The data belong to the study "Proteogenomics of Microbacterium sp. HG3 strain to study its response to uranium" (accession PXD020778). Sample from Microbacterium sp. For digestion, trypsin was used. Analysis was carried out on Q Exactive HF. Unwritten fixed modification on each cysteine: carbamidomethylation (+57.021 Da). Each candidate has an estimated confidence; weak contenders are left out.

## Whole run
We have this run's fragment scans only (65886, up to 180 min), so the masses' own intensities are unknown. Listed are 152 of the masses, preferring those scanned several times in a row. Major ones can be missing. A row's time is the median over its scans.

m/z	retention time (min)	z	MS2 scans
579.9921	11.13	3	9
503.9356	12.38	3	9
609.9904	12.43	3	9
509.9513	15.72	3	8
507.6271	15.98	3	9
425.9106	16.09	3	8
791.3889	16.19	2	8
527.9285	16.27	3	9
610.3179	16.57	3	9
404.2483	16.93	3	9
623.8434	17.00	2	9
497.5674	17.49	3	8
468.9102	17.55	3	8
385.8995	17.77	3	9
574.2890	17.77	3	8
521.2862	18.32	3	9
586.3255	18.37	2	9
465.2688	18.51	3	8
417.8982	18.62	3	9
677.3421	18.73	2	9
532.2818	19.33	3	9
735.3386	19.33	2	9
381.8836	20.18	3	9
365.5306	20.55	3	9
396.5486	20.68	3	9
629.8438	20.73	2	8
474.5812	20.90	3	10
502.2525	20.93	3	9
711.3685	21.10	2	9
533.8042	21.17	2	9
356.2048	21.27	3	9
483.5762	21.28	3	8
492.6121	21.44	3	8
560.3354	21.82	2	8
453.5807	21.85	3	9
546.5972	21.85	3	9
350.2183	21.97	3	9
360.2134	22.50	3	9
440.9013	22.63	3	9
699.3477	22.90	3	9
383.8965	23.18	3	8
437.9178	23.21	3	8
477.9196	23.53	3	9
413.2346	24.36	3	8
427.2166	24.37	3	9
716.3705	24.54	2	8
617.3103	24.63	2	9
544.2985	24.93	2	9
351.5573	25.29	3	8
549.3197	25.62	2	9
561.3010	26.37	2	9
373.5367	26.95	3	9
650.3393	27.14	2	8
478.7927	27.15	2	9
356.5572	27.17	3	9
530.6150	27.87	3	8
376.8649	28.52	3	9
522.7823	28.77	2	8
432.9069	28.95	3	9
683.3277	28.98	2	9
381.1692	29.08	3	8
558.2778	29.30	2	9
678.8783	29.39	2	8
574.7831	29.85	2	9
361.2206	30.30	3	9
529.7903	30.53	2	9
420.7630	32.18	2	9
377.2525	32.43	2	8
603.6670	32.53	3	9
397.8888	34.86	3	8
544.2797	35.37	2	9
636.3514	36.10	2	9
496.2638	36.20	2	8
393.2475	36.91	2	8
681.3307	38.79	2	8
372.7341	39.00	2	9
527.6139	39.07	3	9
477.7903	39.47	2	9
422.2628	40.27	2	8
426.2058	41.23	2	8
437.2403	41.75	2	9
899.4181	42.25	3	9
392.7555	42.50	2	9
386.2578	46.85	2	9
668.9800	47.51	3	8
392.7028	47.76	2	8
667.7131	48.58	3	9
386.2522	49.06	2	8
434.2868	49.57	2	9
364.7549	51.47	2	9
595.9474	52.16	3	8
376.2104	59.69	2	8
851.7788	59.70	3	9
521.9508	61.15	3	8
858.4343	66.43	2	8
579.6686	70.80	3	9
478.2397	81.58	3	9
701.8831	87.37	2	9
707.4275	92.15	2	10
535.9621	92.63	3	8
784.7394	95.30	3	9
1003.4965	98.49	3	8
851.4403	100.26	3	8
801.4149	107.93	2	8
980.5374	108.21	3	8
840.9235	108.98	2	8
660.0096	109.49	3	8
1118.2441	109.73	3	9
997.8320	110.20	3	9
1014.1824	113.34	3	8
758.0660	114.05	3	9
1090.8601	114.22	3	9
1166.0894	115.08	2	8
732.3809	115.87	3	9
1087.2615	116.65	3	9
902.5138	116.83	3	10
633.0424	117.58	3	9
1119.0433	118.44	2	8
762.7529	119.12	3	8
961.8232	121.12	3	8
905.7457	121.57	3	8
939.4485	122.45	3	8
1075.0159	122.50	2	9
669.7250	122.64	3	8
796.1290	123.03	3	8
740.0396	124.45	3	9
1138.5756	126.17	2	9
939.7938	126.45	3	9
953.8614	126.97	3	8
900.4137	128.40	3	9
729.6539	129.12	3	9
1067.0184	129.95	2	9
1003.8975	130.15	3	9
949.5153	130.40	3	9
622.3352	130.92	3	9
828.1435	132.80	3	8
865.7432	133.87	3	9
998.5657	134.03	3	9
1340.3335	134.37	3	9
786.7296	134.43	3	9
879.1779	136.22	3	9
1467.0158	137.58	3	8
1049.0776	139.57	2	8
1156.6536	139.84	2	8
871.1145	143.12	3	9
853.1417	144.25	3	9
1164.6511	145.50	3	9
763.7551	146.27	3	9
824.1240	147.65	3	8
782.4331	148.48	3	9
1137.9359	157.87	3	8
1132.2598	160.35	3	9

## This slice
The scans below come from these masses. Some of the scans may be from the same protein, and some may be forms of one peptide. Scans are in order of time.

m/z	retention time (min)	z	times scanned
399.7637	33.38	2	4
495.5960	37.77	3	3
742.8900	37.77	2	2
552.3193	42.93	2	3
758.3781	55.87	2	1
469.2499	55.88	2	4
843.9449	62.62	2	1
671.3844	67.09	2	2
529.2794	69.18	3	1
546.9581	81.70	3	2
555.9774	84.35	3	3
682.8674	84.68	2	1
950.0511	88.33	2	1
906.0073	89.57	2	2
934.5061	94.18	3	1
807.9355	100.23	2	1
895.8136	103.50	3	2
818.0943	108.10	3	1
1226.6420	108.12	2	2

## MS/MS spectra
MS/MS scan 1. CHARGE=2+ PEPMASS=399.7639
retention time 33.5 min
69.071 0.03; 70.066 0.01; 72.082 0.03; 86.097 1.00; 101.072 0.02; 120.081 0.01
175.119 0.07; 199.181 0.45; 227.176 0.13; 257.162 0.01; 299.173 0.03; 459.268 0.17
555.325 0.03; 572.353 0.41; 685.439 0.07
Annotated peaks: 175.119 y1 +R, 459.268 y4 +GQV, 572.353 y5 +L, 685.439 y6 +L, 227.176 b2 +IL, 257.162 y2-NH3, 555.325 y5-NH3, 199.181 a2, 299.173 internal LGQ, 72.082 imm(V), 86.097 imm(L/I), 101.072 imm(Q)
Peptide call: ILLGQVR [very high, 99%]

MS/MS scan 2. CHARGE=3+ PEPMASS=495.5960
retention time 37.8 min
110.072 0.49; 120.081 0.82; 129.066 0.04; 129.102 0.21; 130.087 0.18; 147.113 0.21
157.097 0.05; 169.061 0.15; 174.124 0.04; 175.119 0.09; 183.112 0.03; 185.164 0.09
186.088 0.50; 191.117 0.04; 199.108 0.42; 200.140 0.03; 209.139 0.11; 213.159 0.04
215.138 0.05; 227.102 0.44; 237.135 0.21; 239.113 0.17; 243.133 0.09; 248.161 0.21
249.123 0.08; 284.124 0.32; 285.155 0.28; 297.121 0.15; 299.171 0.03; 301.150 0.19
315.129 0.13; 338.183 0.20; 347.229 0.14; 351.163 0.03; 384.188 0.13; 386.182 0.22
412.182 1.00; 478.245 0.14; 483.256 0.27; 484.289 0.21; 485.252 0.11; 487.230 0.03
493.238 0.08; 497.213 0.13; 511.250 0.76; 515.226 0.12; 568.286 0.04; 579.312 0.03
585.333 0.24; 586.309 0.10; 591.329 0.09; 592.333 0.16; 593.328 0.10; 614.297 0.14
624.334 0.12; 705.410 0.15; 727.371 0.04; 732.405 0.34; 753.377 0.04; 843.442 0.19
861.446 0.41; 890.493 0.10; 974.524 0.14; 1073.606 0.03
Annotated peaks: 147.113 y1 +K, 248.161 y2 +T, 347.229 y3 +V, 484.289 y4 +H, 585.333 y5 +T, 732.405 y6 +F, 861.446 y7 +E, 974.524 y8 +L, 1073.606 y9 +V, 227.102 b2 +PE, 284.124 b3 +G, 412.182 b4 +Q, 511.250 b5 +V, 624.334 b6 +L, 753.377 b7 +E, 129.102 y1-H2O, 130.087 y1-NH3, 843.442 y7-H2O, 592.333 y10-H2O^2+, 493.238 b5-H2O, 199.108 a2, 384.188 a4, 483.256 a5, 185.164 internal VL-CO, 186.088 internal GQ, 209.139 internal HV-CO, 213.159 internal VL, 215.138 internal LE-CO, 237.135 internal HV, 239.113 internal TH, 243.133 internal LE, 249.123 internal FT, 285.155 internal GQV, 297.121 internal EGQ-H2O, 315.129 internal EGQ, 338.183 internal THV, 386.182 internal FTH, 485.252 internal FTHV, 515.226 internal EFTH, 110.072 imm(H), 120.081 imm(F)
Peptide call: PEGQVLEFTHVTK [very high, 99%]

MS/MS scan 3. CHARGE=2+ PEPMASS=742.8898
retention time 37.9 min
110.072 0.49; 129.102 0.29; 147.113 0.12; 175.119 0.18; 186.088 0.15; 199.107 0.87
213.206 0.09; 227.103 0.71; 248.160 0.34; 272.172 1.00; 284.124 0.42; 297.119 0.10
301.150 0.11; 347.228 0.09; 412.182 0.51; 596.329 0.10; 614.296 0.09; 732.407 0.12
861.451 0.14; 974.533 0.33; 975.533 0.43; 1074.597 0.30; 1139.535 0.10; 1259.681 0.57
The same neutral mass as scan 2, at another charge and at about the same time. Shared peaks include that scan's b3, b4, y1, y2, y3, y6, y7 and y8.
Annotated peaks: 147.113 y1 +K, 248.160 y2 +T, 347.228 y3 +V, 732.407 y6 +FTH, 861.451 y7 +E, 974.533 y8 +L, 227.103 b2 +PE, 284.124 b3 +G, 412.182 b4 +Q, 129.102 y1-H2O, 199.107 a2, 186.088 internal GQ, 110.072 imm(H)
Peptide call: PEGQVLEFTHVTK [very high, 99%]

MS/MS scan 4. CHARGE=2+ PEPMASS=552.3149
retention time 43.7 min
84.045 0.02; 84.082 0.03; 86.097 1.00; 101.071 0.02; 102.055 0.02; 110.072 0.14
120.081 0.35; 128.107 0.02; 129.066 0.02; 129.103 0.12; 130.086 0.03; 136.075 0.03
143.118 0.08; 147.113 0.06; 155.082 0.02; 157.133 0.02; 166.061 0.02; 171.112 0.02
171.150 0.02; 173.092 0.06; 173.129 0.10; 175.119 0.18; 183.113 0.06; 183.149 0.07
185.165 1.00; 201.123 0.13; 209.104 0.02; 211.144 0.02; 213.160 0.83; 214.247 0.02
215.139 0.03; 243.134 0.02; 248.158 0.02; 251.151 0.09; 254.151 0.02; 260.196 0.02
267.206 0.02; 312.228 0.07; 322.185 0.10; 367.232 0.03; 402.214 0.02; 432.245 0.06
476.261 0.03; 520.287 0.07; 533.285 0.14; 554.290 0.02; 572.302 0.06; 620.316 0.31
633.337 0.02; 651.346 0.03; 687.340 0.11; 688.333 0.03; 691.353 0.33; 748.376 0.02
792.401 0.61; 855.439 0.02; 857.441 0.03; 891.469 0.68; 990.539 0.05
Annotated peaks: 175.119 y1 +R, 322.185 y2 +F, 476.261 y4 +GP, 533.285 y5 +G, 620.316 y6 +S, 691.353 y7 +A, 792.401 y8 +T, 891.469 y9 +V, 990.539 y10 +V, 213.160 b2 +LV, 312.228 b3 +V, 402.214 y3-NH3, 185.165 a2, 155.082 internal GP, 173.092 internal TA, 173.129 internal VT-CO, 183.113 internal VT-H2O, 201.123 internal VT, 86.097 imm(L/I), 120.081 imm(F)
Peptide call: LVVTASGGPFR [very high, 99%]

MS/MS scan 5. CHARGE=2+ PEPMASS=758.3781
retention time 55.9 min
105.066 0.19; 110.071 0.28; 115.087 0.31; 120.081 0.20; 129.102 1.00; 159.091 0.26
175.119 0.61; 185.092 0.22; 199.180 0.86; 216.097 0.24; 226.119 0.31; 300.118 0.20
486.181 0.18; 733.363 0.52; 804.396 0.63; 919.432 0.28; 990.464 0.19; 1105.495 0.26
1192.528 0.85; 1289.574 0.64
Annotated peaks: 175.119 y1 +R, 733.363 y6, 804.396 y7 +A, 919.432 y8 +D, 990.464 y9 +A, 1105.495 y10 +D, 1192.528 y11 +S, 1289.574 y12 +P, 199.180 a2, 185.092 internal PS, 300.118 internal PSD, 486.181 internal PSDAD
Peptide call: LLPSDADAGMEQLR [very high, 99%]

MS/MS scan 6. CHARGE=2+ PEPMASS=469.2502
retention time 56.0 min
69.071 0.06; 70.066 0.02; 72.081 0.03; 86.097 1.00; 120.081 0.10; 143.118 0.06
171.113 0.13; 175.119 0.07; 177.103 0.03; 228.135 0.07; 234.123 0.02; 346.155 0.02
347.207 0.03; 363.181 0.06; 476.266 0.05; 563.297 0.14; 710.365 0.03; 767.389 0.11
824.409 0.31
Annotated peaks: 175.119 y1 +R, 363.181 y3 +GM, 476.266 y4 +L, 563.297 y5 +S, 710.365 y6 +F, 767.389 y7 +G, 824.409 y8 +G, 171.113 b2 +IG, 228.135 b3 +G, 346.155 y3-NH3, 143.118 a2, 86.097 imm(L/I), 120.081 imm(F)
Peptide call: IGGFSLGMR [very high, 99%]

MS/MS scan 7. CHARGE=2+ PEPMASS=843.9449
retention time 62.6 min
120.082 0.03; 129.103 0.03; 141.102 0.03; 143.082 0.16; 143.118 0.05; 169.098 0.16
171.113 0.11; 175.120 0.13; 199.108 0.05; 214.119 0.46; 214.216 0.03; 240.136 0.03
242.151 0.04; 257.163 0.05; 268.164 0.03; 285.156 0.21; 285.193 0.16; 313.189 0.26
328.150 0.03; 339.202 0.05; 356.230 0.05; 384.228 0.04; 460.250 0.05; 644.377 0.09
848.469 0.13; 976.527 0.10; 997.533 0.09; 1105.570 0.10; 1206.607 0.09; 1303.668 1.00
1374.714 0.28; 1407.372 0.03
Annotated peaks: 175.120 y1 +R, 460.250 y4 +GVE, 644.377 y6 +LA, 848.469 y8 +GF, 976.527 y9 +Q, 1105.570 y10 +E, 1206.607 y11 +T, 1303.668 y12 +P, 1374.714 y13 +A, 143.082 b2 +AA, 214.119 b3 +A, 313.189 b4 +V, 384.228 b5 +A, 285.193 a4, 356.230 a5, 141.102 internal AP-CO, 143.118 internal AV-CO, 169.098 internal AP, 171.113 internal AV, 199.108 internal PT, 242.151 internal AAV, 328.150 internal PTE, 339.202 internal AVAP, 120.082 imm(F)
Peptide call: AAAVAPTEQGFLAGVER [very high, 99%]

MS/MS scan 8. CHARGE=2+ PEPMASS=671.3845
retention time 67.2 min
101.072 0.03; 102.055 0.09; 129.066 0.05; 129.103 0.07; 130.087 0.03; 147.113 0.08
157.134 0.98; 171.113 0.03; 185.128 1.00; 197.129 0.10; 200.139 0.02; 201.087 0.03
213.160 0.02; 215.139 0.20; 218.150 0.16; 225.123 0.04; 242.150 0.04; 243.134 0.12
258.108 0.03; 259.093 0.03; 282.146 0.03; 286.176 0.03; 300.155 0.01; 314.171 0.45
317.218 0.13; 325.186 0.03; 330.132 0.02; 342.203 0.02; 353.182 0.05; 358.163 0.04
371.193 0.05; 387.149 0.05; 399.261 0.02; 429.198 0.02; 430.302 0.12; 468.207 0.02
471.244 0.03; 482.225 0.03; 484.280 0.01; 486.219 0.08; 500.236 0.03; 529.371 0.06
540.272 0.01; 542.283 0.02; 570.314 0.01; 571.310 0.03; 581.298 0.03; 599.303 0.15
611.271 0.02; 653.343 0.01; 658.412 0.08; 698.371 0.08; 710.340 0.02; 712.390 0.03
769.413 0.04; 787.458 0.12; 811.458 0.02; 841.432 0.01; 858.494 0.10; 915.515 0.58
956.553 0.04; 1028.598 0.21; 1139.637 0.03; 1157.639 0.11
Annotated peaks: 147.113 y1 +K, 218.150 y2 +A, 317.218 y3 +V, 430.302 y4 +L, 529.371 y5 +V, 658.412 y6 +E, 787.458 y7 +E, 858.494 y8 +A, 915.515 y9 +G, 1028.598 y10 +I, 1157.639 y11 +E, 185.128 b2 +AL, 314.171 b3 +E, 484.280 b5 +IG, 129.103 y1-H2O, 130.087 y1-NH3, 200.139 y2-H2O, 1139.637 y11-H2O, 570.314 y11-H2O^2+, 157.134 a2, 286.176 a3, 101.072 internal GA-CO, 129.066 internal GA, 171.113 internal IG, 201.087 internal AE, 213.160 internal VL, 215.139 internal LE-CO, 225.123 internal LE-H2O, 242.150 internal IGA, 243.134 internal LE, 258.108 internal GAE, 259.093 internal EE, 282.146 internal EIG-H2O, 300.155 internal EIG, 330.132 internal AEE, 342.203 internal EVL, 358.163 internal EEV, 371.193 internal EIGA, 387.149 internal GAEE, 429.198 internal AEEV, 471.244 internal EEVL, 102.055 imm(E)
Peptide call: ALEIGAEEVLVAK [very high, 99%]

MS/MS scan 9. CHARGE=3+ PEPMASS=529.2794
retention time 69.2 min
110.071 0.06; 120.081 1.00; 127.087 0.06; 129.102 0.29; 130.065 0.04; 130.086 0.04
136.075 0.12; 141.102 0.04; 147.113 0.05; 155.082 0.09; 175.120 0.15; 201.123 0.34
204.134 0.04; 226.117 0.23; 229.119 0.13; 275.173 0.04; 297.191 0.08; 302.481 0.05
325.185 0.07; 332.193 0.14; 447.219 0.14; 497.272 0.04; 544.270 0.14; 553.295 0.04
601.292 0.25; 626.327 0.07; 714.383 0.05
Annotated peaks: 147.113 y1 +K, 204.134 y2 +G, 275.173 y3 +A, 332.193 y4 +G, 447.219 y5 +N(+0.98), 544.270 y6 +P, 601.292 y7 +G, 714.383 y8 +L, 229.119 b2 +VE, 553.295 b6, 129.102 y1-H2O, 130.086 y1-NH3, 201.123 a2, 127.087 internal PG-CO, 155.082 internal PG, 226.117 internal PGA, 325.185 internal PGAV, 497.272 internal PGAVTA, 120.081 imm(F)
Peptide call: VEPGAVTAFLGPN(+0.98)GAGK [very high, 98%]

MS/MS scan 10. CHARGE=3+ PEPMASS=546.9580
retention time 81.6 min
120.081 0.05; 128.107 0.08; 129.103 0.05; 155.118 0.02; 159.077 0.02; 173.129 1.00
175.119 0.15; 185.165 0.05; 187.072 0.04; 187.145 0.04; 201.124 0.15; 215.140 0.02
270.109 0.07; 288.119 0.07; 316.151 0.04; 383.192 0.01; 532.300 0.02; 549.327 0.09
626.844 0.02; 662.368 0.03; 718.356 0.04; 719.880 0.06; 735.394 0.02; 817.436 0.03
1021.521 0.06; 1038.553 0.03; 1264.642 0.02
Annotated peaks: 175.119 y1 +R, 549.327 y4 +AFR, 735.394 y6 +AD, 1038.553 y9 +GFV, 626.844 y11^2+ +TL, 662.368 y12^2+ +A, 719.880 y13^2+ +D, 201.124 b2 +TV, 316.151 b3 +D, 532.300 y4-NH3, 718.356 y6-NH3, 817.436 y7-NH3, 1021.521 y9-NH3, 173.129 a2, 159.077 internal DA-CO, 187.072 internal DA, 187.145 internal TL-CO, 215.140 internal TL, 270.109 internal DAT-H2O, 288.119 internal DAT, 120.081 imm(F)
Peptide call: TVDATLGFVADAFRR [very high, 99%]

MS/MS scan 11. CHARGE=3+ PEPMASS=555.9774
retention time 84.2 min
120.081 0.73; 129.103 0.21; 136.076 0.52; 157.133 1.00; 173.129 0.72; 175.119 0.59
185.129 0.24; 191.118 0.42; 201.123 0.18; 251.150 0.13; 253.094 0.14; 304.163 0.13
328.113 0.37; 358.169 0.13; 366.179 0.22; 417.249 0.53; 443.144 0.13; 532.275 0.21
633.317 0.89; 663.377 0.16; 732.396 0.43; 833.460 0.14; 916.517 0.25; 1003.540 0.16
Annotated peaks: 175.119 y1 +R, 304.163 y2 +E, 417.249 y3 +L, 532.275 y4 +D, 633.317 y5 +T, 732.396 y6 +V, 1003.540 y9 +GIT, 185.129 b2 +AL, 663.377 b6, 916.517 b9-H2O, 157.133 a2, 833.460 precursor^2+, 173.129 internal TV-CO, 201.123 internal TV, 251.150 internal HL, 253.094 internal DH, 366.179 internal LDH
Peptide call: ALLDHLGITVTDLER [very high, 99%]

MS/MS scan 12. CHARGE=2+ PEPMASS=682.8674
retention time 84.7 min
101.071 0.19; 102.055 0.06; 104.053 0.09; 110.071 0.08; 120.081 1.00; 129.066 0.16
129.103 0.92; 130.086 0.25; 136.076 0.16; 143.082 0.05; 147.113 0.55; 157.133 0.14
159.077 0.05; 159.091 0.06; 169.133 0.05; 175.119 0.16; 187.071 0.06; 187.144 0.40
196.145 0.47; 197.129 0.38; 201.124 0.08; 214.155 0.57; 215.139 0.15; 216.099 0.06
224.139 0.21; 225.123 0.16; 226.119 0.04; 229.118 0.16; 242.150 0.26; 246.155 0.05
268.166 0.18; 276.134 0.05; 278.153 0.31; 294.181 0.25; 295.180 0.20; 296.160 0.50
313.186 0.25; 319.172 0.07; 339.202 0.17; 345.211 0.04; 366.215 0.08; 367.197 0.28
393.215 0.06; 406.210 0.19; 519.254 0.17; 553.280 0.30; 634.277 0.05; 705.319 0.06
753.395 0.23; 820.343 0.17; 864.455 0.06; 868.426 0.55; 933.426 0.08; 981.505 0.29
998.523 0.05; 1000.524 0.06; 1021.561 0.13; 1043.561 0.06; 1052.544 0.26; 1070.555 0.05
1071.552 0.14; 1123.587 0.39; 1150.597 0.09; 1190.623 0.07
Annotated peaks: 147.113 y1 +K, 278.153 y2 +M, 406.210 y4 +GA, 553.280 y5 +F, 753.395 y7 +TV, 868.426 y8 +D, 981.505 y9 +I, 1052.544 y10 +A, 1123.587 y11 +A, 242.150 b2 +QL, 313.186 b3 +A, 129.103 y1-H2O, 130.086 y1-NH3, 224.139 b2-H2O, 225.123 b2-NH3, 295.180 b3-H2O, 296.160 b3-NH3, 366.215 b4-H2O, 367.197 b4-NH3, 998.523 b10-H2O, 1070.555 b11-NH3, 101.071 a1, 214.155 a2, 129.066 internal GA, 143.082 internal AA, 201.124 internal TV, 229.118 internal ID, 276.134 internal FGA, 104.053 imm(M), 120.081 imm(F)
Peptide call: QLAAIDTVFGAMK [very high, 99%]

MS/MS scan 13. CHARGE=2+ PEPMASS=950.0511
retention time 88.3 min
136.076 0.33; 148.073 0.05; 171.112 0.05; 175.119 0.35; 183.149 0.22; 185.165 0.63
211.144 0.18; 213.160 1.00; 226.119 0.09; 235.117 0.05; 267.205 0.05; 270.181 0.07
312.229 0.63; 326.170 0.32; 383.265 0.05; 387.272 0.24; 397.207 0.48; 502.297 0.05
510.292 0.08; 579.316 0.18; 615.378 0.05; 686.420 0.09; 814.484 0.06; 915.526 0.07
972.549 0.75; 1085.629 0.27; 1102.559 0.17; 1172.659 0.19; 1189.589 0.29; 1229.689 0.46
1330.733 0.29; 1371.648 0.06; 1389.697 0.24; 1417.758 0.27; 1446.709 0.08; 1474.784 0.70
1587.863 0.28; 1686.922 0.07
Annotated peaks: 175.119 y1 +R, 387.272 y3 +VI, 502.297 y4 +D, 615.378 y5 +L, 686.420 y6 +A, 814.484 y7 +Q, 915.526 y8 +T, 972.549 y9 +G, 1172.659 y11 +SI, 1229.689 y12 +G, 1330.733 y13 +T, 1417.758 y14 +S, 1474.784 y15 +G, 1587.863 y16 +L, 1686.922 y17 +V, 213.160 b2 +VI, 312.229 b3 +V, 1085.629 b12, 185.165 a2, 171.112 internal LG, 270.181 internal VLG, 383.265 internal IVLG
Peptide call: VIVLGSTGSIGTQALDVIR [very high, 99%]

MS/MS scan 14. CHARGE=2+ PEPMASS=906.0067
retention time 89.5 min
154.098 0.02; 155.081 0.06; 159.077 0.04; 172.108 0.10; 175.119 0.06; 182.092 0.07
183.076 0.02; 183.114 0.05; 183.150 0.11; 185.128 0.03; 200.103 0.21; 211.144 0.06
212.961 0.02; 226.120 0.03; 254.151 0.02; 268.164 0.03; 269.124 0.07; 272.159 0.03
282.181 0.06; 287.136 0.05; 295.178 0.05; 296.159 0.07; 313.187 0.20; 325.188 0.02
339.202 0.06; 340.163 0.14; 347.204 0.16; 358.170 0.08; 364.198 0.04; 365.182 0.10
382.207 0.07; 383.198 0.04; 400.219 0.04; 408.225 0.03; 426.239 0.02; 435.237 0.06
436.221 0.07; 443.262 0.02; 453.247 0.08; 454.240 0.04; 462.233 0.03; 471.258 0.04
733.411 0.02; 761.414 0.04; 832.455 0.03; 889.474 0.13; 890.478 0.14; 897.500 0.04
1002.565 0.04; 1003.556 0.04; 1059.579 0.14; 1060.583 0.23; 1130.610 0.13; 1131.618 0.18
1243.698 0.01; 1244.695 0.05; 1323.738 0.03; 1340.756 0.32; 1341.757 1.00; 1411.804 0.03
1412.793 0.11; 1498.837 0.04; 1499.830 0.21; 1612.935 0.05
Annotated peaks: 175.119 y1 +R, 347.204 y3 +AT, 462.233 y4 +D, 761.414 y7 +SVL, 832.455 y8 +A, 889.474 y9 +G, 1002.565 y10 +L, 1059.579 y11 +G, 1130.610 y12 +A, 1243.698 y13 +I, 1340.756 y14 +P, 1411.804 y15 +A, 1498.837 y16 +S, 200.103 b2 +QA, 313.187 b3 +L, 400.219 b4 +S, 471.258 b5 +A, 1323.738 y14-NH3, 182.092 b2-H2O, 183.076 b2-NH3, 295.178 b3-H2O, 296.159 b3-NH3, 382.207 b4-H2O, 383.198 b4-NH3, 453.247 b5-H2O, 172.108 a2, 443.262 a5, 897.500 precursor-NH3^2+, 159.077 internal SA, 183.150 internal PI-CO, 185.128 internal AL, 211.144 internal PI, 254.151 internal ALS-H2O, 272.159 internal ALS, 282.181 internal API, 339.202 internal PIAG, 890.478 y9 isotope
Peptide call: QALSAPIAGLGASVLDATR [very high, 99%]

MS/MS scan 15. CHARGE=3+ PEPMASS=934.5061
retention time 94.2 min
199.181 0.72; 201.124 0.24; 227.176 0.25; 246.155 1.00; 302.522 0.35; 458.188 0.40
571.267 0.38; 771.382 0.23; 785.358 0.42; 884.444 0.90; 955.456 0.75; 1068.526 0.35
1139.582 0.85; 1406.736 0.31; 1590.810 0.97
Annotated peaks: 246.155 y2 +AR, 785.358 y7, 955.456 y9 +AV, 1068.526 y10 +L, 1139.582 y11 +A, 1406.736 y14 +PAV, 1590.810 y16 +PS, 227.176 b2 +LL, 199.181 a2, 201.124 internal TV, 458.188 internal PSGTD, 571.267 internal PSGTDI
Peptide call: LLPSGTDITVITPSPAVALAVAEHSDAR [high, 90%]

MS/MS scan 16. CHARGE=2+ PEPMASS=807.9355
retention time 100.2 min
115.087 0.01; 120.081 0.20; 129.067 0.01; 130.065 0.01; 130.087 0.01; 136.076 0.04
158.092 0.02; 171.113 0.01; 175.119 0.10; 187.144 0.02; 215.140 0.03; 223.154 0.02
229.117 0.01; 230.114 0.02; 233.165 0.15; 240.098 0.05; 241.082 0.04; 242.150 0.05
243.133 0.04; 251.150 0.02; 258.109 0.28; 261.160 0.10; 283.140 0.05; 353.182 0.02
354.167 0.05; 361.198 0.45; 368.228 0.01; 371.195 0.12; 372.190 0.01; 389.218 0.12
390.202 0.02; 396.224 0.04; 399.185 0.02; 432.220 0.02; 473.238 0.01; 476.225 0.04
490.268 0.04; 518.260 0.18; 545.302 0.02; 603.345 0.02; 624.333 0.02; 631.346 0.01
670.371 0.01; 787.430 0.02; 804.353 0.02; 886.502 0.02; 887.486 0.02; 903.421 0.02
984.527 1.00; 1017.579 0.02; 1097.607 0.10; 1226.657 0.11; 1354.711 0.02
Annotated peaks: 175.119 y1 +R, 361.198 y2 +W, 476.225 y3 +D, 984.527 y8, 1097.607 y9 +I, 1226.657 y10 +E, 1354.711 y11 +Q, 261.160 b2 +FL, 389.218 b3 +Q, 518.260 b4 +E, 631.346 b5 +I, 158.092 y1-NH3, 372.190 b3-NH3, 233.165 a2, 490.268 a4, 215.140 internal EI-CO, 229.117 internal ID, 230.114 internal QE-CO, 240.098 internal QE-H2O, 242.150 internal LQ, 243.133 internal EI, 258.109 internal QE, 283.140 internal PAN, 353.182 internal LQE-H2O, 371.195 internal LQE, 396.224 internal IPAN, 624.333 internal PANLID, 120.081 imm(F)
Peptide call: FLQEIPANLIDWR [very high, 99%]

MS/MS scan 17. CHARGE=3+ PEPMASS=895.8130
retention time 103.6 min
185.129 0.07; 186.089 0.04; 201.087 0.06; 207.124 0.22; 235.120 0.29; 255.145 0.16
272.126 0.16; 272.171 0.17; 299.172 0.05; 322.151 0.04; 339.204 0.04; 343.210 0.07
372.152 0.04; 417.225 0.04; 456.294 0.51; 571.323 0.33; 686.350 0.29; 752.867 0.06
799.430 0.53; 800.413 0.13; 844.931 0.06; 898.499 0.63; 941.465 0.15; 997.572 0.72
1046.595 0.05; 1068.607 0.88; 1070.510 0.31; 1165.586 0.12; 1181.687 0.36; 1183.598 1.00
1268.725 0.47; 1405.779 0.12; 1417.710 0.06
Annotated peaks: 272.171 y2 +PR, 343.210 y3 +A, 456.294 y4 +I, 571.323 y5 +D, 686.350 y6 +D, 799.430 y7 +I, 898.499 y8 +V, 997.572 y9 +V, 1068.607 y10 +A, 1181.687 y11 +I, 1268.725 y12 +S, 1405.779 y13 +H, 201.087 b2 +EA, 272.126 b3 +A, 941.465 b9, 1070.510 b10 +E, 1183.598 b11 +L, 1417.710 b13 +PH, 752.867 b14^2+ +S, 844.931 b16^2+ +IA, 255.145 y2-NH3, 1165.586 b11-H2O, 800.413 b15-H2O^2+, 185.129 internal AL, 207.124 internal PH-CO, 235.120 internal PH, 322.151 internal PHS
Peptide call: EAALEGVRDELPHSIAVVIDDIAPR [very high, 99%]

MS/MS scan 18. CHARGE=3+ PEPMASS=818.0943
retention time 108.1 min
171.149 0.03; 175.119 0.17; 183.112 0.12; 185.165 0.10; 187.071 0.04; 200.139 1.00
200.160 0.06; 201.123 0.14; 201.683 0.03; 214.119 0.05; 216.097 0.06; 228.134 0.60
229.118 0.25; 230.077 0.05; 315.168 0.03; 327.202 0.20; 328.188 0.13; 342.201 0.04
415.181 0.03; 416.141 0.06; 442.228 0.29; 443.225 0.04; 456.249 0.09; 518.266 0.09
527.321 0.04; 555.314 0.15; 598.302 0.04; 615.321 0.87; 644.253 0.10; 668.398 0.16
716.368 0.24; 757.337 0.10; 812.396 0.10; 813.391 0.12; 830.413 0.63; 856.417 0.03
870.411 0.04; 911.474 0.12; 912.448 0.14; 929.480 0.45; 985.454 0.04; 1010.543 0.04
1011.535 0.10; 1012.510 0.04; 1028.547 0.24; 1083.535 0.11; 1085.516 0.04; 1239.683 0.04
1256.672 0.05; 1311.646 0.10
Annotated peaks: 175.119 y1 +R, 518.266 y6, 615.321 y7 +P, 716.368 y8 +T, 830.413 y9 +N, 929.480 y10 +V, 1028.547 y11 +V, 228.134 b2 +NI, 327.202 b3 +V, 442.228 b4 +D, 555.314 b5 +L, 668.398 b6 +I, 1083.535 b10, 1311.646 b12 +ID, 812.396 y9-H2O, 813.391 y9-NH3, 911.474 y10-H2O, 912.448 y10-NH3, 1010.543 y11-H2O, 200.139 a2, 527.321 a5, 187.071 internal GE, 201.123 internal DL-CO, 214.119 internal VN, 216.097 internal NT, 229.118 internal DL, 230.077 internal ND, 315.168 internal VNT, 328.188 internal IVD, 342.201 internal DLI, 415.181 internal DGEI, 416.141 internal NDGE
Peptide call: NIVDLINDGEIDIVVNTPSGGAAR [very high, 99%]

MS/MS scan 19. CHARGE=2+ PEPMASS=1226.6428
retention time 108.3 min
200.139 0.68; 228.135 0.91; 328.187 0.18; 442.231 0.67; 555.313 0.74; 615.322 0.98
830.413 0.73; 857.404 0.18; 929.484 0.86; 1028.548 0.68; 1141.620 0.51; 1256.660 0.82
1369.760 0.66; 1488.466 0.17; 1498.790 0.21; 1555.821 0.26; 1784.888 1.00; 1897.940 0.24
Same neutral mass as scan 18, in a different charge state and at about the same time. Recurring here: scan 18's b2, b4, b5, y7, y9, y10 and y11.
Annotated peaks: 615.322 y7, 830.413 y9 +NT, 929.484 y10 +V, 1028.548 y11 +V, 1141.620 y12 +I, 1256.660 y13 +D, 1369.760 y14 +I, 1498.790 y15 +E, 1555.821 y16 +G, 1784.888 y18 +ND, 1897.940 y19 +I, 228.135 b2 +NI, 442.231 b4 +VD, 555.313 b5 +L, 200.139 a2, 328.187 internal IVD
Peptide call: NIVDLINDGEIDIVVNTPSGGAAR [very high, 99%]

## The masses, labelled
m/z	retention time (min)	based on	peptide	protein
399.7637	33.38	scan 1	ILLGQVR	ATP-binding cassette domain-containing protein (A0AAJ6AMQ3)
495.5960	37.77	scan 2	PEGQVLEFTHVTK	ATP-binding cassette domain-containing protein (A0AAJ6AMQ3)
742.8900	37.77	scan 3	PEGQVLEFTHVTK	ATP-binding cassette domain-containing protein (A0AAJ6AMQ3)
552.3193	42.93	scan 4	LVVTASGGPFR	dxr
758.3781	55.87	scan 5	LLPSDADAGMEQLR	-
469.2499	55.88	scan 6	IGGFSLGMR	ATP-binding cassette domain-containing protein (A0AAJ6AMQ3)
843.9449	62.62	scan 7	AAAVAPTEQGFLAGVER	-
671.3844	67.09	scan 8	ALEIGAEEVLVAK	-
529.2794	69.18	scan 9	VEPGAVTAFLGPN(+0.98)GAGK	ATP-binding cassette domain-containing protein (A0AAJ6AMQ3)
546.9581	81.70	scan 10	TVDATLGFVADAFRR	-
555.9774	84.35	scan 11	ALLDHLGITVTDLER	-
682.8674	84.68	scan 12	QLAAIDTVFGAMK	-
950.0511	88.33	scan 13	VIVLGSTGSIGTQALDVIR	dxr
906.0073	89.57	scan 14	QALSAPIAGLGASVLDATR	-
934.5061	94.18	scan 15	LLPSGTDITVITPSPAVALAVAEHSDAR	-
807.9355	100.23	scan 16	FLQEIPANLIDWR	-
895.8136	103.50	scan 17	EAALEGVRDELPHSIAVVIDDIAPR	era
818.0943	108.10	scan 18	NIVDLINDGEIDIVVNTPSGGAAR	-
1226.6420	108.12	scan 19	NIVDLINDGEIDIVVNTPSGGAAR	-

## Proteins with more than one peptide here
- Scans 1, 2, 3, 6 and 9: 4 peptides of ATP-binding cassette domain-containing protein (PWF71_15430, A0AAJ6AMQ3, Microbacterium maritypicum). These scans cover residues 2-14, 29-45, 51-57 and 130-138 of its 666 residues.
- Scans 4 and 13: 2 peptides of 1-deoxy-D-xylulose 5-phosphate reductoisomerase (dxr, A0AAD3X6X4, Microbacterium maritypicum). These scans cover residues 4-22 and 145-155 of its 360 residues.